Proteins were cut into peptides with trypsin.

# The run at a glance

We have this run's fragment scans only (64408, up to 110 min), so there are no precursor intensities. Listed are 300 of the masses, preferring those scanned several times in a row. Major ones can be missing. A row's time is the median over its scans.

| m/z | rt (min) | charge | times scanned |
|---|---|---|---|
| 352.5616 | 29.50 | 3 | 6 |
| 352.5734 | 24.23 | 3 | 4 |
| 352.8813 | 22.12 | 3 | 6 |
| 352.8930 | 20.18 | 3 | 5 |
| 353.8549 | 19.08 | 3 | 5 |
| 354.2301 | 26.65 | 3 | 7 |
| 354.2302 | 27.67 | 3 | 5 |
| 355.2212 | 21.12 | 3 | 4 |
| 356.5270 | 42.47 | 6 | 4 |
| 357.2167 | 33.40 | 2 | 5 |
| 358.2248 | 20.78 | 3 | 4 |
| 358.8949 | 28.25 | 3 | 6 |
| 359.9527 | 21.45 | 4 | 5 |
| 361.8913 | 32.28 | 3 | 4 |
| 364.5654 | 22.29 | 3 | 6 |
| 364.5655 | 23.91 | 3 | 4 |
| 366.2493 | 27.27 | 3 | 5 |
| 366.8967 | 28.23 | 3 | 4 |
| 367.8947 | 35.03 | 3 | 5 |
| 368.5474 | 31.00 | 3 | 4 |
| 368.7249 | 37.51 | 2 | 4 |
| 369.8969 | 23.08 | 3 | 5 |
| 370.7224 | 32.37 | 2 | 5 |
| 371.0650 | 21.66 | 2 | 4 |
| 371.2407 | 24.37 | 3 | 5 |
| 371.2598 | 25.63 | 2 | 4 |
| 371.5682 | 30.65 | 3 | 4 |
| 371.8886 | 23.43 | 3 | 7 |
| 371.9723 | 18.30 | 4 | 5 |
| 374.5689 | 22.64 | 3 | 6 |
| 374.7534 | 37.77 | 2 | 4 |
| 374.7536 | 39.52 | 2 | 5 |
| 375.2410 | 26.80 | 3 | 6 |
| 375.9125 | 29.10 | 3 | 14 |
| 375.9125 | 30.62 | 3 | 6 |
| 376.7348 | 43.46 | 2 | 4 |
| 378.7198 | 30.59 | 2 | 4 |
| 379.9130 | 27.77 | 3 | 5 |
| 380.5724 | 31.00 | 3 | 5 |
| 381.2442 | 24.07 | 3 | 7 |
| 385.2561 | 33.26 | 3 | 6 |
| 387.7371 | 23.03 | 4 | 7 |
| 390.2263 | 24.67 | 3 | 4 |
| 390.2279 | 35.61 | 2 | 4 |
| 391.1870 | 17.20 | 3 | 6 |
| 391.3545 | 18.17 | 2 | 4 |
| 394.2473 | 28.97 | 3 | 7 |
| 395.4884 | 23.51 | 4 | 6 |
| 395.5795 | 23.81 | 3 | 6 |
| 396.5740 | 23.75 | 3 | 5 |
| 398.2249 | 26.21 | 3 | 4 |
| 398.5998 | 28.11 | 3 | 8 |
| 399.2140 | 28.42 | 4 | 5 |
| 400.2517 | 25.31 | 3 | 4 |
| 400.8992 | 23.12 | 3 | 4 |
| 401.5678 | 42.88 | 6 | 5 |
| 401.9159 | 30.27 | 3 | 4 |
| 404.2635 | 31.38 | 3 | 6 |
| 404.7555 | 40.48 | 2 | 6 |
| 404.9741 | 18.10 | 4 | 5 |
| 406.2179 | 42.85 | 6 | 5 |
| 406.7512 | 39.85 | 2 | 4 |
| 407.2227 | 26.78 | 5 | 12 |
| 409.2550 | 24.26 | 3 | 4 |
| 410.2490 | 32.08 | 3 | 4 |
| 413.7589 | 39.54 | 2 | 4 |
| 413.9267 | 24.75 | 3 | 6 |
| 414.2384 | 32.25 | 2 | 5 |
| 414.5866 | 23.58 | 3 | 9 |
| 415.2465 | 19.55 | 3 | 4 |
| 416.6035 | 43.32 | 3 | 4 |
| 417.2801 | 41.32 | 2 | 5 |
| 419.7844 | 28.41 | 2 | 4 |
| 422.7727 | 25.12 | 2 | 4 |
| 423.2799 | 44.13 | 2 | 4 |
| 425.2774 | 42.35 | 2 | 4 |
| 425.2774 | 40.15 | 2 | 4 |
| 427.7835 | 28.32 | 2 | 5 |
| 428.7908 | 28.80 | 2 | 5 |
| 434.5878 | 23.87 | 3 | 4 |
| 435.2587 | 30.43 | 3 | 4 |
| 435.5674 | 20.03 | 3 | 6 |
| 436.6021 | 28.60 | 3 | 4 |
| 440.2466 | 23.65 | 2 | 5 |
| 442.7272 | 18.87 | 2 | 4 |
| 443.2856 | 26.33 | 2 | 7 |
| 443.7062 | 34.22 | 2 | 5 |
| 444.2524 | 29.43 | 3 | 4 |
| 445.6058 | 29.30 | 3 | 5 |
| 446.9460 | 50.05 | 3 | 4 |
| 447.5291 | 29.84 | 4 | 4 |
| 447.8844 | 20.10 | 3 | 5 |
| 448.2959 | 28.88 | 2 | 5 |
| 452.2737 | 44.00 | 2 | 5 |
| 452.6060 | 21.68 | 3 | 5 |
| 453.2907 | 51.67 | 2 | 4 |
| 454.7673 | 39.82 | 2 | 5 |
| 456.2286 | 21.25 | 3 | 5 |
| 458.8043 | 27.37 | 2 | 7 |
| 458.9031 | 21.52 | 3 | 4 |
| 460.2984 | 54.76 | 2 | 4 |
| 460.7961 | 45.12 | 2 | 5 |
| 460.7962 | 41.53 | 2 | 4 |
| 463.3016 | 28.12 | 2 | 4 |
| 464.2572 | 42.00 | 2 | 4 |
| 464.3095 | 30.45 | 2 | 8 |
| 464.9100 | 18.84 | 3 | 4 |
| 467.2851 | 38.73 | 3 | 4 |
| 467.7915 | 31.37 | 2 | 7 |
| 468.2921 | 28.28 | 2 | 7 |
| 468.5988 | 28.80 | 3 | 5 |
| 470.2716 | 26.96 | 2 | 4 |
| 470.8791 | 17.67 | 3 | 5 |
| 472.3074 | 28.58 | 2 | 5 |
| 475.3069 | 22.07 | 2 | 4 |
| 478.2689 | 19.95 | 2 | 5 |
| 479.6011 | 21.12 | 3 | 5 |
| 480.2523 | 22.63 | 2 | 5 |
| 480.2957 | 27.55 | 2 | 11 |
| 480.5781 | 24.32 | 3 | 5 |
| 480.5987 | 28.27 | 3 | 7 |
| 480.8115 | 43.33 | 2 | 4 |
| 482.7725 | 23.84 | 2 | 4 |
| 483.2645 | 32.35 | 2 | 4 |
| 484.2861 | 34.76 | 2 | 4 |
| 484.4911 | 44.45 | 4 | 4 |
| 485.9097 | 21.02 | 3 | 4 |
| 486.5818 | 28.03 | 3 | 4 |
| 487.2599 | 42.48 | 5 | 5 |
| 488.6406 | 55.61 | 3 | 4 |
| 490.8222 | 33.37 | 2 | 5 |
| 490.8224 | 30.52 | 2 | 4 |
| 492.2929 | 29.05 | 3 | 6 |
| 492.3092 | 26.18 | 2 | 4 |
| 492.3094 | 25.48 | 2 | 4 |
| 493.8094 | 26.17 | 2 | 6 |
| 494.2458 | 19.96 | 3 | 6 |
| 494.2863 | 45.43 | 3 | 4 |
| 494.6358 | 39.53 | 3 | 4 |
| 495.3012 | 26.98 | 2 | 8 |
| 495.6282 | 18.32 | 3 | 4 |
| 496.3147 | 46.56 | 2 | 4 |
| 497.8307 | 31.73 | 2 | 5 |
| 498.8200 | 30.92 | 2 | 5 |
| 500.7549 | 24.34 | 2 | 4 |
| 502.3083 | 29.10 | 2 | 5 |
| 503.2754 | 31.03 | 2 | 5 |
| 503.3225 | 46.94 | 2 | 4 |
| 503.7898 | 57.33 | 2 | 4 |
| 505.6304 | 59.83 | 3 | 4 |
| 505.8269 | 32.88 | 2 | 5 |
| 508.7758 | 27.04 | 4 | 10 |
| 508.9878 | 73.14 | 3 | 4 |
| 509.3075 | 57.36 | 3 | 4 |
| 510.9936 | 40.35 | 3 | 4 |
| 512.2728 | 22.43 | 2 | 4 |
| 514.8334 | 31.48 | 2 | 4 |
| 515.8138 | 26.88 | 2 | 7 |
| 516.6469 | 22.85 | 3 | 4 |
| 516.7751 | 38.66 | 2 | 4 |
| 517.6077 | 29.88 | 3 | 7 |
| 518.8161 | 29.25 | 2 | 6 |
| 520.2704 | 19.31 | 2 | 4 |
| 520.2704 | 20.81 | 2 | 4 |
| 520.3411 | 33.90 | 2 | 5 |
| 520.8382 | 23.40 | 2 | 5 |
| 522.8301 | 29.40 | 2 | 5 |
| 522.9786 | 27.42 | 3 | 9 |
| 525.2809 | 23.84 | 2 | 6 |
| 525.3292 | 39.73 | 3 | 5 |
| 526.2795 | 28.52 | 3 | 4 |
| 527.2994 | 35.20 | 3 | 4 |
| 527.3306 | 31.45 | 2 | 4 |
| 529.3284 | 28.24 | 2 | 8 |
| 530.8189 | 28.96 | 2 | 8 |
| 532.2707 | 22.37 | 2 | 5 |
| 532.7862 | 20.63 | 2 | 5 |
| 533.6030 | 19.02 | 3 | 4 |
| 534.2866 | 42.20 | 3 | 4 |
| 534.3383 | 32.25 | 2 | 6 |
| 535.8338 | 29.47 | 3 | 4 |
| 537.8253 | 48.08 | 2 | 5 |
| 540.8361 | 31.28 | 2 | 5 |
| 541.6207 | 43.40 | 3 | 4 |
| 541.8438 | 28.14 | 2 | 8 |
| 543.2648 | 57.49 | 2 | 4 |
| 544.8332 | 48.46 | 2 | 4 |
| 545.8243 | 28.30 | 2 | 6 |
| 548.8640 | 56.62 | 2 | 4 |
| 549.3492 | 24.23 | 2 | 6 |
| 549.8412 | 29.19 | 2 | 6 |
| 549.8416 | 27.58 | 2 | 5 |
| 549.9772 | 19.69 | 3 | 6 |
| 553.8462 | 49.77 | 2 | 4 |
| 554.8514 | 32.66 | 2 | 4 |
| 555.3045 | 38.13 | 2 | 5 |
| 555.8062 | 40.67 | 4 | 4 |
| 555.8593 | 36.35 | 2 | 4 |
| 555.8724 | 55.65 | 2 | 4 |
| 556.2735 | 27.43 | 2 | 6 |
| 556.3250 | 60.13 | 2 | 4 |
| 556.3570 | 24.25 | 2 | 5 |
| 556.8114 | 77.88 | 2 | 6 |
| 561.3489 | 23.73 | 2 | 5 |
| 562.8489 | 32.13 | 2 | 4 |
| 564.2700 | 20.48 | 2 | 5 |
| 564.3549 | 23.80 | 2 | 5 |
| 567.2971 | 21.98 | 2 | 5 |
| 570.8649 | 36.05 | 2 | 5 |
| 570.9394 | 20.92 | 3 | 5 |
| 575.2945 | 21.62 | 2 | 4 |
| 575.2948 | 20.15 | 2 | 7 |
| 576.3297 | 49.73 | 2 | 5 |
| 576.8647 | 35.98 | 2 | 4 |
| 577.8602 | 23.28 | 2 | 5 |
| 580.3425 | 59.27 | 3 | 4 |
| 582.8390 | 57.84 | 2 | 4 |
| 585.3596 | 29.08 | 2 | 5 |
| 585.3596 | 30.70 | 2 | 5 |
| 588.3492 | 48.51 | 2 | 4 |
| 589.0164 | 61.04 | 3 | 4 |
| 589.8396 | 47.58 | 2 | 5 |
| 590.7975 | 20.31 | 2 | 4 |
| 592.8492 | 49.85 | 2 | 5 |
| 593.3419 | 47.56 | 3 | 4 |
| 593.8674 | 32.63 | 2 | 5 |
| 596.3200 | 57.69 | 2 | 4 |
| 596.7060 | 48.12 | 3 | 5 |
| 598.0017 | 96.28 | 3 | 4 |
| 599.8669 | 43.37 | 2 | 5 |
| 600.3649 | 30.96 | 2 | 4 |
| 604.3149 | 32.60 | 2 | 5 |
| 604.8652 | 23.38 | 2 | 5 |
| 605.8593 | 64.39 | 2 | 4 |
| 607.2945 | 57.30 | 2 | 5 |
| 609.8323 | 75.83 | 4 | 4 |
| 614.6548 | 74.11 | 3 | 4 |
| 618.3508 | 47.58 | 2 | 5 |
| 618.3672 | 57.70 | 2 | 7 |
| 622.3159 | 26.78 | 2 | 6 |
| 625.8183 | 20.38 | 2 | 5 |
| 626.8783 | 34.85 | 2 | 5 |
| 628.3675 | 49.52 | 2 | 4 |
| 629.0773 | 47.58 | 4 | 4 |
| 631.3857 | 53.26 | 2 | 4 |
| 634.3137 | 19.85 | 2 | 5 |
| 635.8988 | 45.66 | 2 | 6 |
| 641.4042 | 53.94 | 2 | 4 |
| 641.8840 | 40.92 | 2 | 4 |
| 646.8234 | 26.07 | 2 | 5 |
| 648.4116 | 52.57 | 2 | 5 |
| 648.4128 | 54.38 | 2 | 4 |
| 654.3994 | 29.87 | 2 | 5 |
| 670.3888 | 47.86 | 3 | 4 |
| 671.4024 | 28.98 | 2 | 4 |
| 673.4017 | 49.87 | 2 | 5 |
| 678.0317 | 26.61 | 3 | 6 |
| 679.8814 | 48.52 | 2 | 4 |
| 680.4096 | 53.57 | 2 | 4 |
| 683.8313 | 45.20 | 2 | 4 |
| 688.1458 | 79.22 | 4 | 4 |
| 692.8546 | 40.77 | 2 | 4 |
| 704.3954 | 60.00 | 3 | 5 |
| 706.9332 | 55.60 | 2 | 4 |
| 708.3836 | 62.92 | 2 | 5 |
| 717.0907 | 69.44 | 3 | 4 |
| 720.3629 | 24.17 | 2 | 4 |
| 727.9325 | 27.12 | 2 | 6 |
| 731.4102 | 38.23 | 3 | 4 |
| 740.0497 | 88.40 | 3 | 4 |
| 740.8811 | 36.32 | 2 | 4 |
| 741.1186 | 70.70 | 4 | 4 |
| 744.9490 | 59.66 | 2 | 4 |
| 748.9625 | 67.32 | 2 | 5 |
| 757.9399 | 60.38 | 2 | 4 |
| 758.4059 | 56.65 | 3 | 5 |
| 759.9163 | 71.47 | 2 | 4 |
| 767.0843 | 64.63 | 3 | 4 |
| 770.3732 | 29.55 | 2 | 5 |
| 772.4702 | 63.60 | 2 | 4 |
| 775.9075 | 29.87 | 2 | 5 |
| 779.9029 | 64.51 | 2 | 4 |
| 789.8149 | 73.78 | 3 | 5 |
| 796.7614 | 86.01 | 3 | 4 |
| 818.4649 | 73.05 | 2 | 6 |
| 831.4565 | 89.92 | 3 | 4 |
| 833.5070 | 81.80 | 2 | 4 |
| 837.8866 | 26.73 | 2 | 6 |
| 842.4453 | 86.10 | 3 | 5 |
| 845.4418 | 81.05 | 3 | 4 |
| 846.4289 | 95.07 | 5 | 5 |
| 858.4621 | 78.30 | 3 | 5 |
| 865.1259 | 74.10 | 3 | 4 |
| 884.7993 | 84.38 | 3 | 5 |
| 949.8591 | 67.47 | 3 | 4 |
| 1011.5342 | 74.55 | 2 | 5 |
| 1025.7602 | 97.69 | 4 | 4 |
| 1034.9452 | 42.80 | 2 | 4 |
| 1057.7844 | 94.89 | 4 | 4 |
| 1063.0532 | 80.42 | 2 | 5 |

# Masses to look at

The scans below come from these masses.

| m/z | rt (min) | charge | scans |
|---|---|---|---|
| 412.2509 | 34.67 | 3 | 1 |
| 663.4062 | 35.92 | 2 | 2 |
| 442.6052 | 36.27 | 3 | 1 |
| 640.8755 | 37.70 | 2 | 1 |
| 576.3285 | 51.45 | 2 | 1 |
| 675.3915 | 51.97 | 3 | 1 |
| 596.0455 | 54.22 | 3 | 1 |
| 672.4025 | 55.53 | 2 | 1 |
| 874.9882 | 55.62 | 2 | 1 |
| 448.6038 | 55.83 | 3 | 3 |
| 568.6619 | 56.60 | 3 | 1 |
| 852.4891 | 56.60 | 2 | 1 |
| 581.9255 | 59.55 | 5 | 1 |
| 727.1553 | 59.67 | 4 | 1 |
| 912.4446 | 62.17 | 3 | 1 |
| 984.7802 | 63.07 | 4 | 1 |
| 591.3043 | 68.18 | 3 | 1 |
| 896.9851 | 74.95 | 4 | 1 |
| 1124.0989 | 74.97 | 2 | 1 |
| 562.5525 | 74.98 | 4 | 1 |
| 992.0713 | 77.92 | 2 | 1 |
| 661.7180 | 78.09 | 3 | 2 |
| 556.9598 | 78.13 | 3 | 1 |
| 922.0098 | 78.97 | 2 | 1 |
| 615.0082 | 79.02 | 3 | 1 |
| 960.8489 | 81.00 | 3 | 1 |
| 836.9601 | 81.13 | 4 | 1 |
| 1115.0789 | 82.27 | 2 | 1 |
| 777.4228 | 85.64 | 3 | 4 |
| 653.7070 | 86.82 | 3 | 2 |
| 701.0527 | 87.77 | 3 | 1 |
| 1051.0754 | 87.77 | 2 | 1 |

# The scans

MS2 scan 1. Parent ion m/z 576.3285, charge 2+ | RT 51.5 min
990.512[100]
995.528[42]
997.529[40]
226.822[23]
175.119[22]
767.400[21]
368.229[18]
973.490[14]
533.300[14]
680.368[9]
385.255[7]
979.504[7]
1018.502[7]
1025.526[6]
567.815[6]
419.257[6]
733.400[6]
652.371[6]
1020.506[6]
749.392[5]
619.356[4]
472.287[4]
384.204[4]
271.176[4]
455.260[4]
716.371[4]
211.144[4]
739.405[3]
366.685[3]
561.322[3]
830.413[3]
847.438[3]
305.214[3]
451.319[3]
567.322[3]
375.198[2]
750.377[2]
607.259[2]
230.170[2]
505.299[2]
Ranking: {"[TMTpro]-NNFSPLR": "99%"}
Explained peaks:
y1	175.119
b4	767.400
y3-NH3	368.229
b2	533.300
b3	680.368
y3	385.255
precursor-NH3++	567.815
b1	419.257
y6	733.400
a3	652.371
b4-H2O	749.392
y5	619.356
y4	472.287
y2-NH3	271.176
y4-NH3	455.260
y6-NH3	716.371
a4	739.405
intact tag	305.214
precursor-H2O++	567.322
b4-NH3	750.377

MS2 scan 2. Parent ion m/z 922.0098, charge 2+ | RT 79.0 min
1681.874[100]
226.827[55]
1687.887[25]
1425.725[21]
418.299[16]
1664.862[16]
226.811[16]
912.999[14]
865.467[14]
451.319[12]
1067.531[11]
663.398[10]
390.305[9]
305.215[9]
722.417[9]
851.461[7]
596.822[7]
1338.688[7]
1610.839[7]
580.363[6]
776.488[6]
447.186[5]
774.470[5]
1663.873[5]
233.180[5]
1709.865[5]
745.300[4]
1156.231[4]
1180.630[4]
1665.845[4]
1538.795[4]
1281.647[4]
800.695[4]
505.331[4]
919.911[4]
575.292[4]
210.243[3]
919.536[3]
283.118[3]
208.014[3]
Ranking: {"[TMTpro]-LSGTISEEALYLSR": "99%"}
Explained peaks:
y13	1425.725
b1	418.299
precursor-H2O++	912.999
y9	1067.531
b4	663.398
a1	390.305
intact tag	305.215
y6	722.417
y7	851.461
y12	1338.688
b5	776.488
y10	1180.630
y11	1281.647
b2	505.331

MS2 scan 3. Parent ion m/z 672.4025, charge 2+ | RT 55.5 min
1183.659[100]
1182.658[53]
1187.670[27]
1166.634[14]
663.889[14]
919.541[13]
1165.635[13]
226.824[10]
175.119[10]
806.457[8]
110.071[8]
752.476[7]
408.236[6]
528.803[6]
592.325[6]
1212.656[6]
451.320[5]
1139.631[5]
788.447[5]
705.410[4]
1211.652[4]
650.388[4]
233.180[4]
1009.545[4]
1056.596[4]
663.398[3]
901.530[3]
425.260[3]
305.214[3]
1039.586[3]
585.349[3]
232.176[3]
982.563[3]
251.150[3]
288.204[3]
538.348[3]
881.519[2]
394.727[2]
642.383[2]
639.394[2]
Ranking: {"[TMTpro]-GTEITLHLR": "99%"}
Explained peaks:
precursor-NH3++	663.889
b6	919.541
y1	175.119
b5	806.457
imm(H)	110.071
y6	752.476
y3-NH3	408.236
b7++	528.803
b3	592.325
b5-H2O	788.447
b4	705.410
b7	1056.596
precursor-H2O++	663.398
b6-H2O	901.530
y3	425.260
intact tag	305.214
b8++	585.349
y8	982.563
y2	288.204
y4	538.348
y7	881.519
y5	639.394

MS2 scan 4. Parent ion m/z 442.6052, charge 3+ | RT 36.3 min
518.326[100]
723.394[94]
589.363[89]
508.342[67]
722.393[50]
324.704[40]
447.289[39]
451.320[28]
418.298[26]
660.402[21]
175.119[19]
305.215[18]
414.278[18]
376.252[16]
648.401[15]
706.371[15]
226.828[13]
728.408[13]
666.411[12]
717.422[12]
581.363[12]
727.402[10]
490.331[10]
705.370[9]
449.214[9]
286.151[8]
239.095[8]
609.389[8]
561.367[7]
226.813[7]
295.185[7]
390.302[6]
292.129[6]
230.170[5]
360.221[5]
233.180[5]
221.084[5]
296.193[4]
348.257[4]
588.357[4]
Ranking: {"[TMTpro]-AAAAAGTGK[TMTpro]": "99%"}
Explained peaks:
b3	518.326
b4	589.363
y2	508.342
y4-H2O++	324.704
b2	447.289
y1	451.320
b5	660.402
intact tag	305.215
b1	376.252
y4-H2O	648.401
y4	666.411
b6	717.422
a3	490.331
y3	609.389
a4	561.367
y5-H2O++	360.221
y3-H2O++	296.193
a1	348.257

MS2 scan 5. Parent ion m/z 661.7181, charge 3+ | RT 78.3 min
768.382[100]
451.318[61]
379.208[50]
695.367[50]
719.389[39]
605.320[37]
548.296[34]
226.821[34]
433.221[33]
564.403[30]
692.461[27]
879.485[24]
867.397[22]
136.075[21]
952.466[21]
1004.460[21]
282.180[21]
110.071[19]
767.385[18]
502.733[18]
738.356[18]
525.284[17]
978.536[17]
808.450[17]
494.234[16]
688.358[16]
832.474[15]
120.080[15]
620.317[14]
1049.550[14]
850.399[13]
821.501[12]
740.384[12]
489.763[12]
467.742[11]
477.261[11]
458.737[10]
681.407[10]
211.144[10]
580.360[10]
Ranking: {"[TMTpro]-GDQYPIALEGALK[TMTpro]": "99%"}
Explained peaks:
b4	768.382
y1	451.318
b3	605.320
y2	564.403
y4	692.461
imm(Y)	136.075
internal-PIA	282.180
b7	1049.550
y5	821.501
a4	740.384
b2	477.261
y10-NH3++	681.407
Probably co-isolated: [TMTpro]-EVGELAQGGAFGSIMGR, charge 3, m/z 661.68; its peaks: y6 620.317, b4 719.389, y7 767.385, b5 832.474, y10 952.466

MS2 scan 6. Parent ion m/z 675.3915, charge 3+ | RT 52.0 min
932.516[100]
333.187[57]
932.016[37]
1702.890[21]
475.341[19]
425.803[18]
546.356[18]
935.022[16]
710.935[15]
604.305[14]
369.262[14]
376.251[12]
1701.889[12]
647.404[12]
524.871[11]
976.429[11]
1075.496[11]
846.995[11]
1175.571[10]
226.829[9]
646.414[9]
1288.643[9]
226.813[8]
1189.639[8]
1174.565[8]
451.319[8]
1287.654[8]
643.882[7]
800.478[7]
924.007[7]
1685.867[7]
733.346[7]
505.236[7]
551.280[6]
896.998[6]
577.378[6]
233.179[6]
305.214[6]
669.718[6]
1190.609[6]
Ranking: {"[TMTpro]-K[TMTpro]IVVNEEVGDTGR": "99%"}
Explained peaks:
y3	333.187
b3++	475.341
b2++	425.803
b7++	710.935
y6	604.305
b1++	369.262
b4++	524.871
y9	976.429
y10	1075.496
y11 M+1	1175.571
b6++	646.414
y11	1174.565
y12	1287.654
y7	733.346
y5	505.236
intact tag	305.214
precursor-NH3+++	669.718

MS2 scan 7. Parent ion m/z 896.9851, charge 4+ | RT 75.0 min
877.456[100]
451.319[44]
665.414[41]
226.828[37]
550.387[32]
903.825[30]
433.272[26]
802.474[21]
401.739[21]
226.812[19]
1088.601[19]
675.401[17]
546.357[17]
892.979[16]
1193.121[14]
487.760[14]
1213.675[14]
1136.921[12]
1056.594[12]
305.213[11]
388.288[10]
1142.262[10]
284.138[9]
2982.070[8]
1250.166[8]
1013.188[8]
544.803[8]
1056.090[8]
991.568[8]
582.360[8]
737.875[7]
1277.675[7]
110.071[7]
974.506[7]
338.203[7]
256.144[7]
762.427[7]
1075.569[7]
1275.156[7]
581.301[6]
Ranking: {"[TMTpro]-QLESDPWSNIENK[TMTpro]YAIGTQHDVK[TMTpro]": "99%"}
Explained peaks:
b5	877.456
y1	451.319
y3	665.414
y2	550.387
b1	433.272
y4	802.474
y4++	401.739
y7	1088.601
b3	675.401
b2	546.357
y13++ M+1	1056.594
intact tag	305.213
internal-PW	284.138
y7++	544.803
y13++	1056.090
y12++	991.568
b17++	1277.675
imm(H)	110.071
b6	974.506
internal-PW-CO	256.144
b4	762.427
b13++	1075.569

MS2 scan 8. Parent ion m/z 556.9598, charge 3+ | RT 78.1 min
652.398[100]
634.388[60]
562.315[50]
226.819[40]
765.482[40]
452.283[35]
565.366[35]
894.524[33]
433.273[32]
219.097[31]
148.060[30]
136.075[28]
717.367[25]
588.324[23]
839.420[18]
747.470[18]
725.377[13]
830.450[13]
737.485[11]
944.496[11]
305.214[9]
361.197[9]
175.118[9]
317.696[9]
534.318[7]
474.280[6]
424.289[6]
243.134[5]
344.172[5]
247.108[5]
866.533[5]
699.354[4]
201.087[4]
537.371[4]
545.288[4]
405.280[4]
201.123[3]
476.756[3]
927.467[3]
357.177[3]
Ranking: {"[TMTpro]-QEYNLENLWR": "99%"}
Explained peaks:
b2	562.315
b1	433.273
imm(Y)	136.075
y5	717.367
y4	588.324
b4	839.420
b3	725.377
y6	830.450
y7	944.496
intact tag	305.214
y2	361.197
y1	175.118
a2	534.318
y3	474.280
y2-NH3	344.172
y5-H2O	699.354
b2-NH3	545.288
a1	405.280
y7-NH3	927.467
internal-NLE	357.177

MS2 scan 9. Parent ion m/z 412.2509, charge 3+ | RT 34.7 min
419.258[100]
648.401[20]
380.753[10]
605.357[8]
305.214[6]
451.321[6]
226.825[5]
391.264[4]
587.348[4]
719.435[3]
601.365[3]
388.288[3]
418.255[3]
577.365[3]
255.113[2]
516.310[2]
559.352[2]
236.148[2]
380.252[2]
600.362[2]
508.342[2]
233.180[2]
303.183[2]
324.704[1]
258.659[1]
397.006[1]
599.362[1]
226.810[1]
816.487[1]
Ranking: {"[TMTpro]-NPAAS[Dehydrated]GK[TMTpro]": "90%"}
Explained peaks:
b1	419.258
y4	648.401
intact tag	305.214
y1	451.321
a1	391.264
b3	587.348
y5	719.435
y3	577.365
b2	516.310
a3	559.352
y2	508.342
y4++	324.704
y6	816.487

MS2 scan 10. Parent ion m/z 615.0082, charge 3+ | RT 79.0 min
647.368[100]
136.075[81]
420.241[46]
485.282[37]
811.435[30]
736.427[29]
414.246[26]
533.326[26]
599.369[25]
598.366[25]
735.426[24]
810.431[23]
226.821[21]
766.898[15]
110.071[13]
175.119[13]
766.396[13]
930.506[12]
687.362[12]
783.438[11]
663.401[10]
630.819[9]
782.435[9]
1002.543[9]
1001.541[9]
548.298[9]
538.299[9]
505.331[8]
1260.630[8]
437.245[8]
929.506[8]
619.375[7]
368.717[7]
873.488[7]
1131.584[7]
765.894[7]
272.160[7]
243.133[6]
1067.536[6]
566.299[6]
Same neutral mass as scan 2, in a different charge state and at about the same time. Recurring here: that scan's b2, b4 and y9.
Ranking: {"[TMTpro]-LSGTISEEALYLSR": "90%"}
Explained peaks:
imm(Y)	136.075
y1	175.119
b4	663.401
y4	538.299
b2	505.331
y9	1067.536
Probably co-isolated: [TMTpro]-DINYLSALEEAGHHIAPAAR, charge 4, m/z 613.83; its peaks: y4 414.246, y5 485.282, b2 533.326, y6 598.366, b3 647.368, y7 735.426, b4 810.431, y9 929.506

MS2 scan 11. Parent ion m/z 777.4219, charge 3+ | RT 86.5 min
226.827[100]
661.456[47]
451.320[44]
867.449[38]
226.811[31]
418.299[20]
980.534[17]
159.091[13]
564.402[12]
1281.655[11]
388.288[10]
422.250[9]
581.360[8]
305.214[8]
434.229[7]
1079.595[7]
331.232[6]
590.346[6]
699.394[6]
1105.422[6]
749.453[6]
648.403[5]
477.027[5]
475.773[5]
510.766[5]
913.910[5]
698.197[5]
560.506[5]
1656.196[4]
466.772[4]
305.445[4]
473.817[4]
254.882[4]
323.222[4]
Ranking: {"[TMTpro]-LYGNDLVSDWSDPLK[TMTpro]": "99%"}
Explained peaks:
y3	661.456
y1	451.320
b5	867.449
b1	418.299
b6	980.534
imm(W)	159.091
y2	564.402
b9	1281.655
b2	581.360
intact tag	305.214
b7	1079.595
y3++	331.232

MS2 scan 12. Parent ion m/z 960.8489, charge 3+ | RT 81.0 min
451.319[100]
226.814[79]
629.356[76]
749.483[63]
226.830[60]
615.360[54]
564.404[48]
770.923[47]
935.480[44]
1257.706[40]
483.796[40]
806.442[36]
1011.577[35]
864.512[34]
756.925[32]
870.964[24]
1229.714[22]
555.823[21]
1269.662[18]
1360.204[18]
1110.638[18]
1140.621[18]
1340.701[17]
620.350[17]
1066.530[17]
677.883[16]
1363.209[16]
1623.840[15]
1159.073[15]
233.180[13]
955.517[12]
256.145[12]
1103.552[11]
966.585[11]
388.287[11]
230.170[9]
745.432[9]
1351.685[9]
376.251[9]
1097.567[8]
Ranking: {"[TMTpro]-NK[TMTpro]DGSFPWAEEFDGQIK[TMTpro]": "98%"}
Explained peaks:
y1	451.319
b6++	629.356
y4	749.483
y2	564.404
b8++	770.923
b11++	935.480
b6	1257.706
b3++	483.796
b9++	806.442
y6	1011.577
y5	864.512
b10++	870.964
a6	1229.714
b5++	555.823
y8	1269.662
b5	1110.638
y7	1140.621
y9	1340.701
b6-H2O++	620.350
b13++	1066.530
b7++	677.883
y11	1623.840
b15++	1159.073
b3	966.585

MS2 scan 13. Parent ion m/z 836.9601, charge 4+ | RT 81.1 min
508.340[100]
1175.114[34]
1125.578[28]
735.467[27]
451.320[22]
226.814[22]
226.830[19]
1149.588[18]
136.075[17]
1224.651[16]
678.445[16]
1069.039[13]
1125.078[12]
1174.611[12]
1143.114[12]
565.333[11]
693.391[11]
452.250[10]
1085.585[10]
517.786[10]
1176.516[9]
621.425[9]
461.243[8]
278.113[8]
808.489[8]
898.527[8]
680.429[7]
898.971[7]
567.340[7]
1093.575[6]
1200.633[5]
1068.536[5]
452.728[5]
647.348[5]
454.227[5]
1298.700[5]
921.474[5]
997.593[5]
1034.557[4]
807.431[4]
Ranking: {"[TMTpro]-M[Oxidation]IQNNLDPVIAEHPENLVVYGGIGK[TMTpro]": "99%"}
Explained peaks:
y2	508.340
b17++ M+1	1125.578
y5	735.467
y1	451.320
b7	1149.588
imm(Y)	136.075
y4	678.445
b16++ M+1	1069.039
b17++	1125.078
b18++	1174.611
b2	565.333
b3	693.391
b1	452.250
b7-CH4SO	1085.585
y3	621.425
internal-YGG	278.113
y6	898.527
b16++	1068.536
internal-PVIAEH	647.348
internal-PENL	454.227
b5	921.474
y7	997.593
b6	1034.557
b4	807.431

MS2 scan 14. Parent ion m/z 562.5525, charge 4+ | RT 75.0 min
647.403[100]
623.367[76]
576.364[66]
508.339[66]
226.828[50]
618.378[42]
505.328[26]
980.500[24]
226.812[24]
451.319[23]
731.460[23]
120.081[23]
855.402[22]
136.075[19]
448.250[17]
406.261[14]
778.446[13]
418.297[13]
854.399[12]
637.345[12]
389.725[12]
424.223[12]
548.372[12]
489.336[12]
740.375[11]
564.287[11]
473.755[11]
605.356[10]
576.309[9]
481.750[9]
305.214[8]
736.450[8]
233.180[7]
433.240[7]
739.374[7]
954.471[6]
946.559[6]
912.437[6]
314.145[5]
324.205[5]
Ranking: {"[TMTpro]-TVAAMSDFAAGANIDGK[TMTpro]": "99%"}
Explained peaks:
b4	647.403
y3	623.367
b3	576.364
y2	508.339
b2	505.328
b7	980.500
y1	451.319
imm(F)	120.081
b1	406.261
b5	778.446
a3	548.372
y3-H2O	605.356
intact tag	305.214
y4	736.450
internal-AGAN	314.145
Probably co-isolated: [TMTpro]-LAELVDYQSVSR, charge 3, m/z 561.98; its peaks: y4 448.250, b2 489.336, y5 576.309, b3 618.378, b4 731.460, y6 739.374, y7 854.399

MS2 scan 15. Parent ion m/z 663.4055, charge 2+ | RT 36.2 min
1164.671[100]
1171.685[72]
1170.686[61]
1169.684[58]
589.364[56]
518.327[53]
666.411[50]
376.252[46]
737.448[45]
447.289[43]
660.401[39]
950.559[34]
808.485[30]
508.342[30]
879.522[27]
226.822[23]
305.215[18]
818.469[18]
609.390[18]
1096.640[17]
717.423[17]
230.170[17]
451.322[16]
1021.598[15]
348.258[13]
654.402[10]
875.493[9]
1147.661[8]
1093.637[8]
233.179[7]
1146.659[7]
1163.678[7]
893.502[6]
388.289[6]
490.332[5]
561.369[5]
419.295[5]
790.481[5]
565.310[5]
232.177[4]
The same neutral mass as scan 4, in a different charge state and at about the same time. Recurring here: scan 4's b3, b4, b5, b6, y1, y2, y3 and y4.
Ranking: {"[TMTpro]-AAAAAGTGK[TMTpro]": "99%"}
Explained peaks:
b4	589.364
b3	518.327
y4	666.411
b1	376.252
y5	737.448
b2	447.289
b5	660.401
y8	950.559
y6	808.485
y2	508.342
y7	879.522
intact tag	305.215
b7	818.469
y3	609.390
b6	717.423
y1	451.322
a1	348.258
precursor-H2O++	654.402
b8	875.493
a3	490.332
a4	561.369
a2	419.295
y6-H2O	790.481

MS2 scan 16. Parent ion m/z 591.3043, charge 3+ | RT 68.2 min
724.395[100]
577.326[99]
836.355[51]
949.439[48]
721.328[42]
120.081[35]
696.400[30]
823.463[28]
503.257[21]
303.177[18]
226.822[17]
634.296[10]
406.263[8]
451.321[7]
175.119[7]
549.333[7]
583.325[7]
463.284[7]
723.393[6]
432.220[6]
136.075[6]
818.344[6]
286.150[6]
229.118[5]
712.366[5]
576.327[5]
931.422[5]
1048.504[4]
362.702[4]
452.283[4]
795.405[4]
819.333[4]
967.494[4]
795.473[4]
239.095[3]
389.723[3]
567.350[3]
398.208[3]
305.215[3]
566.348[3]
Ranking: {"[TMTpro]-TGNFVIDSMAEQR": "99%"}
Explained peaks:
b4	724.395
b3	577.326
y7	836.355
y8	949.439
y6	721.328
imm(F)	120.081
a4	696.400
b5	823.463
y4	503.257
y2	303.177
y5	634.296
b1	406.263
y1	175.119
a3	549.333
b2	463.284
y3	432.220
y7-H2O	818.344
y2-NH3	286.150
internal-ID	229.118
y8-H2O	931.422
y9	1048.504
y7-NH3	819.333
a5	795.473
intact tag	305.215

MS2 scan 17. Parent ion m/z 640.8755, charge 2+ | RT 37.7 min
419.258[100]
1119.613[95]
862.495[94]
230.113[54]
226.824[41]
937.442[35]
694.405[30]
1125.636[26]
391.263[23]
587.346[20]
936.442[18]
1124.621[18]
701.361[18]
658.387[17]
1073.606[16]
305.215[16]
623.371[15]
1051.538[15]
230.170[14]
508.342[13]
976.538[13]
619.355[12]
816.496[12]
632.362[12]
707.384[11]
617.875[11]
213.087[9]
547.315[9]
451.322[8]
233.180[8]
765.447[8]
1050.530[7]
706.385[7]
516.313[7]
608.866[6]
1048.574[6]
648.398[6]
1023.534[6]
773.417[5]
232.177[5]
Against scan 9, this peptide measures about 46.01 Da heavier. Recurring here: that scan's b1, b2, b3, y1 and y2. Moved by the same mass: that scan's y3 to 623.371, y4 to 694.405, y5 to 765.447, y6 to 862.495.
Ranking: {"[TMTpro]-NPAAS[Formyl]GK[TMTpro]": "90%"}
Explained peaks:
b1	419.258
y6	862.495
y4	694.405
a1	391.263
b3	587.346
b4	658.387
intact tag	305.215
y3	623.371
y2	508.342
precursor-NH3++	632.362
y1	451.322
y5	765.447
b2	516.313
b5	773.417

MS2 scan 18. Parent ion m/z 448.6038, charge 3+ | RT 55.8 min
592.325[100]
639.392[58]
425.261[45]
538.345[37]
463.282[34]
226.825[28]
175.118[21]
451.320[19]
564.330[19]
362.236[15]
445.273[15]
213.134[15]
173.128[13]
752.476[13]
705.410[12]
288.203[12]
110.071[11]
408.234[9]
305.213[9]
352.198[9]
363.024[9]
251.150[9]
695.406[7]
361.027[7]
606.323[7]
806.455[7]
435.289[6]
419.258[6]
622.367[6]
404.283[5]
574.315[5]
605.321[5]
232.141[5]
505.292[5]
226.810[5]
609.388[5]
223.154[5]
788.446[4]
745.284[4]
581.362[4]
Same neutral mass as scan 3, in a different charge state and at about the same time. Shared peaks include scan 3's b4, b5, y1, y2, y3, y4, y5 and y6.
Ranking: {"[TMTpro]-GTEITLHLR": "99%"}
Explained peaks:
b3	592.325
y5	639.392
y3	425.261
y4	538.345
b2	463.282
y1	175.118
a3	564.330
b1	362.236
b2-H2O	445.273
y3++	213.134
y6	752.476
b4	705.410
y2	288.203
imm(H)	110.071
y3-NH3	408.234
intact tag	305.213
internal-TLH	352.198
internal-LH	251.150
b5	806.455
a2	435.289
y5-NH3	622.367
b3-H2O	574.315
internal-LH-CO	223.154
b5-H2O	788.446

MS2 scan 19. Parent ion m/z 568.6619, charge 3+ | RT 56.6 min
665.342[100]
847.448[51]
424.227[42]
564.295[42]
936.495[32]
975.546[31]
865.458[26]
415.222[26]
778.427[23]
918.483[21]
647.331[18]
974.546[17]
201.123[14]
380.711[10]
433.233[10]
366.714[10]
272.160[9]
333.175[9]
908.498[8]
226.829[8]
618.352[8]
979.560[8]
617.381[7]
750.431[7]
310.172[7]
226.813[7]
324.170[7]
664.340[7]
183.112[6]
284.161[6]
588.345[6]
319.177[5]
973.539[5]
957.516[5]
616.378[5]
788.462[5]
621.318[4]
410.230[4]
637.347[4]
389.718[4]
Ranking: {"[TMTpro]-GQQLNASIIAQTR": "90%"}
Explained peaks:
b3	618.352
y5	588.345
y9	973.539
y7	788.462

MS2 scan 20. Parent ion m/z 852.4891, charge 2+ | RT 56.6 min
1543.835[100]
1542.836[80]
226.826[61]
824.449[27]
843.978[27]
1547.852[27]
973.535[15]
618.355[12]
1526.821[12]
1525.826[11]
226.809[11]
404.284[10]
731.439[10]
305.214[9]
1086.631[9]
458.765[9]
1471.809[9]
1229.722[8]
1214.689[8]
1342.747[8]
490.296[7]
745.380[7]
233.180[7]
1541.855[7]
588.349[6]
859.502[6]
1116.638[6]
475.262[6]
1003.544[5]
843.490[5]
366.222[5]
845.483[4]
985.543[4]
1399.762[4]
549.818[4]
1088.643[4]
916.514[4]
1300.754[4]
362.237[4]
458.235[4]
Ranking: {"[TMTpro]-GQQLNASIIAQTR": "99%"}
Explained peaks:
precursor-NH3++	843.978
b3	618.355
b4	731.439
intact tag	305.214
y10	1086.631
b9	1229.722
y11	1214.689
y12	1342.747
b2	490.296
y5	588.349
y8	859.502
b8	1116.638
y4	475.262
b7	1003.544
precursor-H2O++	843.490
b5	845.483
b7-H2O	985.543
a8	1088.643
b6	916.514
b10	1300.754
b1	362.237
y4-NH3	458.235

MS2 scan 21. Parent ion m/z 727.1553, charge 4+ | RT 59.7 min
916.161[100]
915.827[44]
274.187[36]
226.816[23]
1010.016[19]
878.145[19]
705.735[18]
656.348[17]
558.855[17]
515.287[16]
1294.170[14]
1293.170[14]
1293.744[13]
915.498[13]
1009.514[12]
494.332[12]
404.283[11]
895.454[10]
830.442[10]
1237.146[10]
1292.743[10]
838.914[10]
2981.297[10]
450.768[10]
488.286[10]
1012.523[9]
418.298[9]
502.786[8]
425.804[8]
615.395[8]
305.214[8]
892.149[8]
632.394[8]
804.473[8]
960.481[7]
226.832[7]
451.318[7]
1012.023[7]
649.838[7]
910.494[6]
Ranking: {"[TMTpro]-IK[TMTpro]HEIGSAYPGDEVREIEVR": "90%"}
Explained peaks:
y2	274.187
b18+++	878.145
b4++	558.855
y8++	515.287
b3++	494.332
y16++	895.454
y15++	838.914
y7++	450.768
b1	418.298
b2++	425.804
b5++	615.395
intact tag	305.214
b9++	804.473
y11++	649.838

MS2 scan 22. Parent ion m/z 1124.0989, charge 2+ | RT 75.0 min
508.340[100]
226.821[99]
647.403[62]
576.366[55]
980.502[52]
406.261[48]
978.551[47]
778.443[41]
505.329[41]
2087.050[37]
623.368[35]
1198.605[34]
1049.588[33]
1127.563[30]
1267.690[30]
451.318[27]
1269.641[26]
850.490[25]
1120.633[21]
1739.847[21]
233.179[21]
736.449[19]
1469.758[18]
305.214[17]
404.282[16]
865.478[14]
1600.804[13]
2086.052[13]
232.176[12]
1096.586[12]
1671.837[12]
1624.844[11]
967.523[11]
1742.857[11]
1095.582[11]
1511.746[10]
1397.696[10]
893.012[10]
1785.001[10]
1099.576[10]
The same neutral mass as scan 14, at another charge and at about the same time. The peaks in common include scan 14's b3, b4, b5, b7, y1, y2, y3 and y4.
Ranking: {"[TMTpro]-TVAAMSDFAAGANIDGK[TMTpro]": "99%"}
Explained peaks:
y2	508.340
b4	647.403
b3	576.366
b7	980.502
b1	406.261
y7	978.551
b5	778.443
b2	505.329
y3	623.368
b9	1198.605
y8	1049.588
b8	1127.563
y10	1267.690
y1	451.318
b10	1269.641
y5	850.490
y9	1120.633
b15	1739.847
y4	736.449
y12	1469.758
intact tag	305.214
b6	865.478
y13	1600.804
y14	1671.837
b14	1624.844
y15	1742.857
b13	1511.746
b12	1397.696
a8	1099.576

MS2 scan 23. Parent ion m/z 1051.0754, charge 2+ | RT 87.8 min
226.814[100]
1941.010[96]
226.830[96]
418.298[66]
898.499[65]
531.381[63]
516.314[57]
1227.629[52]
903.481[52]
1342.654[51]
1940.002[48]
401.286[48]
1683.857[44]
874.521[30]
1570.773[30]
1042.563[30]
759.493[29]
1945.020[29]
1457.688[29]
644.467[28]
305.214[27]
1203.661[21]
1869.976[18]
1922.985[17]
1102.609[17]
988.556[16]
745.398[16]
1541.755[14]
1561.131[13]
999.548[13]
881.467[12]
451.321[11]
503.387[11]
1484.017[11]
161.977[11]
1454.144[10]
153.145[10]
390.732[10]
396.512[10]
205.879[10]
Ranking: {"[TMTpro]-LLLDDNNTPGLDDILR": "99%"}
Explained peaks:
b1	418.298
y8	898.499
b2	531.381
y4	516.314
y11	1227.629
y12	1342.654
y3	401.286
y15	1683.857
b5	874.521
y14	1570.773
precursor-NH3++	1042.563
b4	759.493
y13	1457.688
b3	644.467
intact tag	305.214
b8	1203.661
b7	1102.609
b6	988.556
y9	999.548
y8-NH3	881.467
a2	503.387

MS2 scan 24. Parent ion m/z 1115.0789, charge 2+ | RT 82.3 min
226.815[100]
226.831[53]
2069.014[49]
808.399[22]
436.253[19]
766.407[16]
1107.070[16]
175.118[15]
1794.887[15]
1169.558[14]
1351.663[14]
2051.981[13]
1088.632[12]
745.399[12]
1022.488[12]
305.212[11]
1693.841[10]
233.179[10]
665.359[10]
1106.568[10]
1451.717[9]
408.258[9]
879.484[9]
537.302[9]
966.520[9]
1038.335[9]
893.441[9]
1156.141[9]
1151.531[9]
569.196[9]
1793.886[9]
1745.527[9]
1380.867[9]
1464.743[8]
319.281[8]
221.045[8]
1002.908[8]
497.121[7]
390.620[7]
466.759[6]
Ranking: {"[TMTpro]-MTQTLSQLENSGAFIER": "99%"}
Explained peaks:
b1	436.253
b4	766.407
precursor-NH3++ M+1	1107.070
y1	175.118
b14-H2O	1794.887
y9	1022.488
intact tag	305.212
b3	665.359
precursor-NH3++	1106.568
a1	408.258
b5	879.484
b2	537.302
b6	966.520
y8	893.441
y16	1793.886

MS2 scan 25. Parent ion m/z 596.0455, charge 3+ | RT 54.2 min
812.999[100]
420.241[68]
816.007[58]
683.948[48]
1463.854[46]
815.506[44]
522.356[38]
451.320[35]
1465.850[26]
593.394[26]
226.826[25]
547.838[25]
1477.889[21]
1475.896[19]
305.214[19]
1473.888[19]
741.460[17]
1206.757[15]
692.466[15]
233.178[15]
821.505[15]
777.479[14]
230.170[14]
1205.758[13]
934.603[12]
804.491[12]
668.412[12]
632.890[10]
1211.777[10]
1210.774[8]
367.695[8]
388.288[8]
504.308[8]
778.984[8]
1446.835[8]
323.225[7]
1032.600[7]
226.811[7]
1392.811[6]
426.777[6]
Ranking: {"[TMTpro]-N[Deamidated]K[TMTpro]LEVAAK[TMTpro]": "99%"}
Explained peaks:
b1	420.241
y7++	683.948
y2	522.356
y1	451.320
y3	593.394
b4++	547.838
intact tag	305.214
y4	692.466
y5	821.505
b7++	668.412
b6++	632.890
b2++	426.777

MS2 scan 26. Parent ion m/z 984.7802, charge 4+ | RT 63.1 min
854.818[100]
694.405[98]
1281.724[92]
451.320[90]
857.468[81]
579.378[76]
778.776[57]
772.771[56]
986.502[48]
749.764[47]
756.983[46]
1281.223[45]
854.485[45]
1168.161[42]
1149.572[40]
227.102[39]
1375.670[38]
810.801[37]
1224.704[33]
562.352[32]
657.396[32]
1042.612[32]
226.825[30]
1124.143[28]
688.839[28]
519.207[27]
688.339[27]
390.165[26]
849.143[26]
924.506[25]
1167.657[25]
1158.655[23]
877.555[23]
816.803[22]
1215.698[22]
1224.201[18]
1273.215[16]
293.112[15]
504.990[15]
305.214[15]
Ranking: {"[TMTpro]-VK[TMTpro]K[TMTpro]EDIQTDNYSLNPEYEYDQK[TMTpro]": "99%"}
Explained peaks:
b14+++ M+1	854.818
y3	694.405
b14++ M+1	1281.724
y1	451.320
y4	857.468
y2	579.378
b12+++	778.776
y5	986.502
b11+++	749.764
b5++	756.983
b14++	1281.223
b14+++	854.485
b12++ M+1	1168.161
y6	1149.572
internal-PE	227.102
y8	1375.670
b13++ M+1	1224.704
y2-NH3	562.352
b9+++	657.396
b10++	1042.612
b11++	1124.143
y8++ M+1	688.839
internal-PEYE	519.207
y8++	688.339
internal-PEY	390.165
b12++	1167.657
b12-H2O++	1158.655
b7++	877.555
b13-NH3++	1215.698
b13++	1224.201
internal-EY	293.112
b5+++	504.990
intact tag	305.214

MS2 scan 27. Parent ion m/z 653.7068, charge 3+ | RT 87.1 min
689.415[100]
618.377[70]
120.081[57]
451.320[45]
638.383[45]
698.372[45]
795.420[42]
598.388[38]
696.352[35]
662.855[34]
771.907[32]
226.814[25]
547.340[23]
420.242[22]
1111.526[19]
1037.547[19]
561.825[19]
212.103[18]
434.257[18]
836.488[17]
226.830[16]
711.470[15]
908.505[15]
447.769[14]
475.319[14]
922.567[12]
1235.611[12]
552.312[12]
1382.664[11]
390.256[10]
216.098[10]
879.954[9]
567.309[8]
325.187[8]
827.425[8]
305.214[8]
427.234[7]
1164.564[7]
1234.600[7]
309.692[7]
Ranking: {"[TMTpro]-N[Deamidated]FEVIEPNLFK[TMTpro]": "99%"}
Explained peaks:
imm(F)	120.081
y1	451.320
b4	795.420
y2	598.388
b3	696.352
b1	420.242
b6	1037.547
y3	711.470
b5	908.505
y5	922.567
b2	567.309
internal-PNL	325.187
intact tag	305.214

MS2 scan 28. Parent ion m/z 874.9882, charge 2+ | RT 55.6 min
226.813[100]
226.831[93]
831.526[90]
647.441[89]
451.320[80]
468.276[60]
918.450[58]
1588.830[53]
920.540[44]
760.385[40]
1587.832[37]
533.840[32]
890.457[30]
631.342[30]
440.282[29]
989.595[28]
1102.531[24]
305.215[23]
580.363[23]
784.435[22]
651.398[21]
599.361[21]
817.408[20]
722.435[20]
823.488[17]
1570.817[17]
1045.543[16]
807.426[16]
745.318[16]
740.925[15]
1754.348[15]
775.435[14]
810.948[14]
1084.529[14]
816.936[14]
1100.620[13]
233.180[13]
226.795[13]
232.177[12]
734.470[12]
Ranking: {"[TMTpro]-YYQ[Deamidated]GTPSPVK[TMTpro]": "99%"}
Explained peaks:
y5	831.526
y3	647.441
y1	451.320
b1	468.276
b5	918.450
b3	760.385
a5	890.457
b2	631.342
a1	440.282
y7	989.595
b7	1102.531
intact tag	305.215
b4	817.408
b7-H2O	1084.529
y8-H2O	1100.620
y4	734.470

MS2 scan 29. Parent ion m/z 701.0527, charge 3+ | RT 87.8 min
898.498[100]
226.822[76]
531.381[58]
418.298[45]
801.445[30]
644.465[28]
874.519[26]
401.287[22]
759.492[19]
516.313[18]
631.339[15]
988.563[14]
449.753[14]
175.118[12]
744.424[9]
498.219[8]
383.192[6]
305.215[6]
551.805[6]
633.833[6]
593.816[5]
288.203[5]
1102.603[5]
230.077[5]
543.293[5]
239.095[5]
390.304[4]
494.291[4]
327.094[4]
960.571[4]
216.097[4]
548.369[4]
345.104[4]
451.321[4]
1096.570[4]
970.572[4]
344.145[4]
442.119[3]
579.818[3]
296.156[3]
The same neutral mass as scan 23, in a different charge state and at about the same time. Shared peaks include that scan's b3, b4, b5, b6, b7, y3, y4 and y8.
Ranking: {"[TMTpro]-LLLDDNNTPGLDDILR": "99%"}
Explained peaks:
y8	898.498
b2	531.381
b1	418.298
y7	801.445
b3	644.465
b5	874.519
y3	401.287
b4	759.492
y4	516.313
y5	631.339
b6	988.563
y8++	449.753
y1	175.118
y6	744.424
internal-PGLDD	498.219
internal-PGLD	383.192
intact tag	305.215
y2	288.203
b7	1102.603
internal-DN	230.077
a1	390.304
a6	960.571
internal-NT	216.097
internal-DDN	345.104
y10-NH3	1096.570
internal-LDD	344.145

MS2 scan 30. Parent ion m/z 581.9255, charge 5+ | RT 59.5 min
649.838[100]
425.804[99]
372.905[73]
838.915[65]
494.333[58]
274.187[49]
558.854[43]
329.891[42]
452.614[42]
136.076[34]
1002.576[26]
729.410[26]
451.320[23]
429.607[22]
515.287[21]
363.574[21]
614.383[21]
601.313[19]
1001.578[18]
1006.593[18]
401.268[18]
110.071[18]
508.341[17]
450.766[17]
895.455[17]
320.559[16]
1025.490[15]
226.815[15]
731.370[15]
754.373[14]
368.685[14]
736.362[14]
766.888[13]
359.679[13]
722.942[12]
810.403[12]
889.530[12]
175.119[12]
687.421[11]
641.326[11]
Same neutral mass as scan 21, in a different charge state and at about the same time. Shared peaks include that scan's b3++, b4++, y2, y7++, y8++, y11++, y15++ and y16++.
Ranking: {"[TMTpro]-IK[TMTpro]HEIGSAYPGDEVREIEVR": "99%"}
Explained peaks:
y11++	649.838
b2++	425.804
b4+++	372.905
y15++	838.915
b3++	494.333
y2	274.187
b4++	558.854
b3+++	329.891
imm(Y)	136.076
b6+++	429.607
y8++	515.287
y10++	601.313
imm(H)	110.071
y7++	450.766
y16++	895.455
y12++	731.370
y13++	766.888
b8++	722.942
y14++	810.403
y1	175.119
b7++	687.421
y11-NH3++	641.326

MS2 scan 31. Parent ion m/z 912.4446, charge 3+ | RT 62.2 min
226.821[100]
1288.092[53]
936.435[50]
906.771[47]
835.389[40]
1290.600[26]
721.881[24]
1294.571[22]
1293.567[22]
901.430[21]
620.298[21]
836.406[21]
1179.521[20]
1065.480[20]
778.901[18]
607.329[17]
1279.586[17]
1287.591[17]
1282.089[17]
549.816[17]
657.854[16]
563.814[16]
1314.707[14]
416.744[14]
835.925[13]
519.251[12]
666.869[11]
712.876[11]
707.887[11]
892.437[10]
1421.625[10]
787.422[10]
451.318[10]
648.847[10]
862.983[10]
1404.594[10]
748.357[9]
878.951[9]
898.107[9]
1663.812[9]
Ranking: {"[TMTpro]-RLEEFFSTQNNETSQTSQER": "99%"}
Explained peaks:
y8	936.435
precursor-NH3+++	906.771
y7	835.389
b9++	721.881
y11 M+1	1294.571
y11	1293.567
y5	620.298
y10	1179.521
y9	1065.480
b10++	778.901
b7++	607.329
b8++	657.854
b6++	563.814
b8	1314.707
b4++	416.744
b11++	835.925
y4	519.251
b9-H2O++	712.876
y12	1421.625
b8-H2O++	648.847
y12-NH3	1404.594
y6	748.357

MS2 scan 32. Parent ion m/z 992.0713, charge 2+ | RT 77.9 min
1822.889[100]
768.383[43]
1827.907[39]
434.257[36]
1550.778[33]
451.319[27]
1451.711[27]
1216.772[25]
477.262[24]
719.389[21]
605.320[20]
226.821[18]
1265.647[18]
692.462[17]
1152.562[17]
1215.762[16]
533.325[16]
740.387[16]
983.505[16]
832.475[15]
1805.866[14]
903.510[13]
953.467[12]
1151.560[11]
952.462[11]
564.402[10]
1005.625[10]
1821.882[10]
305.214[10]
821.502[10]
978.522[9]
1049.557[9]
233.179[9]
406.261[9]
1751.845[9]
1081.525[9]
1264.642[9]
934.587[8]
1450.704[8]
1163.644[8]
The same neutral mass as scan 5, in a different charge state and at about the same time. Shared peaks include that scan's b2, b3, b4, b7, y1, y2, y4 and y5.
Ranking: {"[TMTpro]-GDQYPIALEGALK[TMTpro]": "99%"}
Explained peaks:
b4	768.383
y1	451.319
b2	477.262
b3	605.320
y4	692.462
y9	1215.762
a4	740.387
y2	564.402
y7	1005.625
intact tag	305.214
y5	821.502
b6	978.522
b7	1049.557
y6	934.587
Probably co-isolated: [TMTpro]-EVGELAQGGAFGSIMGR, charge 2, m/z 992.02; its peaks: b2 533.325, b4 719.389, b5 832.475, b6 903.510, y10 952.462, y12 1151.560, y13 1264.642, y15 1450.704

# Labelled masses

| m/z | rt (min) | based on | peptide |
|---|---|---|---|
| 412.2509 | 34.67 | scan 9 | [TMTpro]-NPAAS[Dehydrated]GK[TMTpro] |
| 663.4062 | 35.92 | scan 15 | [TMTpro]-AAAAAGTGK[TMTpro] |
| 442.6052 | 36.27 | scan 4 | [TMTpro]-AAAAAGTGK[TMTpro] |
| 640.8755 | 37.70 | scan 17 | [TMTpro]-NPAAS[Formyl]GK[TMTpro] |
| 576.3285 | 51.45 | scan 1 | [TMTpro]-NNFSPLR |
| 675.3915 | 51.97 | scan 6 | [TMTpro]-K[TMTpro]IVVNEEVGDTGR |
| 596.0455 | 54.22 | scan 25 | [TMTpro]-N[Deamidated]K[TMTpro]LEVAAK[TMTpro] |
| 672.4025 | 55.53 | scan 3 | [TMTpro]-GTEITLHLR |
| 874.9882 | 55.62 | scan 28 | [TMTpro]-YYQ[Deamidated]GTPSPVK[TMTpro] |
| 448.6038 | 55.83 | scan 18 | [TMTpro]-GTEITLHLR |
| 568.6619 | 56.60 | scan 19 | [TMTpro]-GQQLNASIIAQTR |
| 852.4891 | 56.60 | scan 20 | [TMTpro]-GQQLNASIIAQTR |
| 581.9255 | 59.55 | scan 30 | [TMTpro]-IK[TMTpro]HEIGSAYPGDEVREIEVR |
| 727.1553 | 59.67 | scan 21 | [TMTpro]-IK[TMTpro]HEIGSAYPGDEVREIEVR |
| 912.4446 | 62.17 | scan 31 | [TMTpro]-RLEEFFSTQNNETSQTSQER |
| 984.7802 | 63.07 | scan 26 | [TMTpro]-VK[TMTpro]K[TMTpro]EDIQTDNYSLNPEYEYDQK[TMTpro] |
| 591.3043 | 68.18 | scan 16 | [TMTpro]-TGNFVIDSMAEQR |
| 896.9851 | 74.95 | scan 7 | [TMTpro]-QLESDPWSNIENK[TMTpro]YAIGTQHDVK[TMTpro] |
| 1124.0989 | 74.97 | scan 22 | [TMTpro]-TVAAMSDFAAGANIDGK[TMTpro] |
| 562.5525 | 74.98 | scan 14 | [TMTpro]-TVAAMSDFAAGANIDGK[TMTpro] |
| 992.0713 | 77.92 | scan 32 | [TMTpro]-GDQYPIALEGALK[TMTpro] |
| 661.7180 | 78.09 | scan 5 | [TMTpro]-GDQYPIALEGALK[TMTpro] |
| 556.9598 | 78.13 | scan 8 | [TMTpro]-QEYNLENLWR |
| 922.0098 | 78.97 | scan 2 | [TMTpro]-LSGTISEEALYLSR |
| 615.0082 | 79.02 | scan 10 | [TMTpro]-LSGTISEEALYLSR |
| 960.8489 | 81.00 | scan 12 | [TMTpro]-NK[TMTpro]DGSFPWAEEFDGQIK[TMTpro] |
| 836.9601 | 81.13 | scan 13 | [TMTpro]-M[Oxidation]IQNNLDPVIAEHPENLVVYGGIGK[TMTpro] |
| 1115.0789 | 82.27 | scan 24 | [TMTpro]-MTQTLSQLENSGAFIER |
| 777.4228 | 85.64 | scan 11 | [TMTpro]-LYGNDLVSDWSDPLK[TMTpro] |
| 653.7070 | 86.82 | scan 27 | [TMTpro]-N[Deamidated]FEVIEPNLFK[TMTpro] |
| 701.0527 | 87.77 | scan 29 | [TMTpro]-LLLDDNNTPGLDDILR |
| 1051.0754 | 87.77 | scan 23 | [TMTpro]-LLLDDNNTPGLDDILR |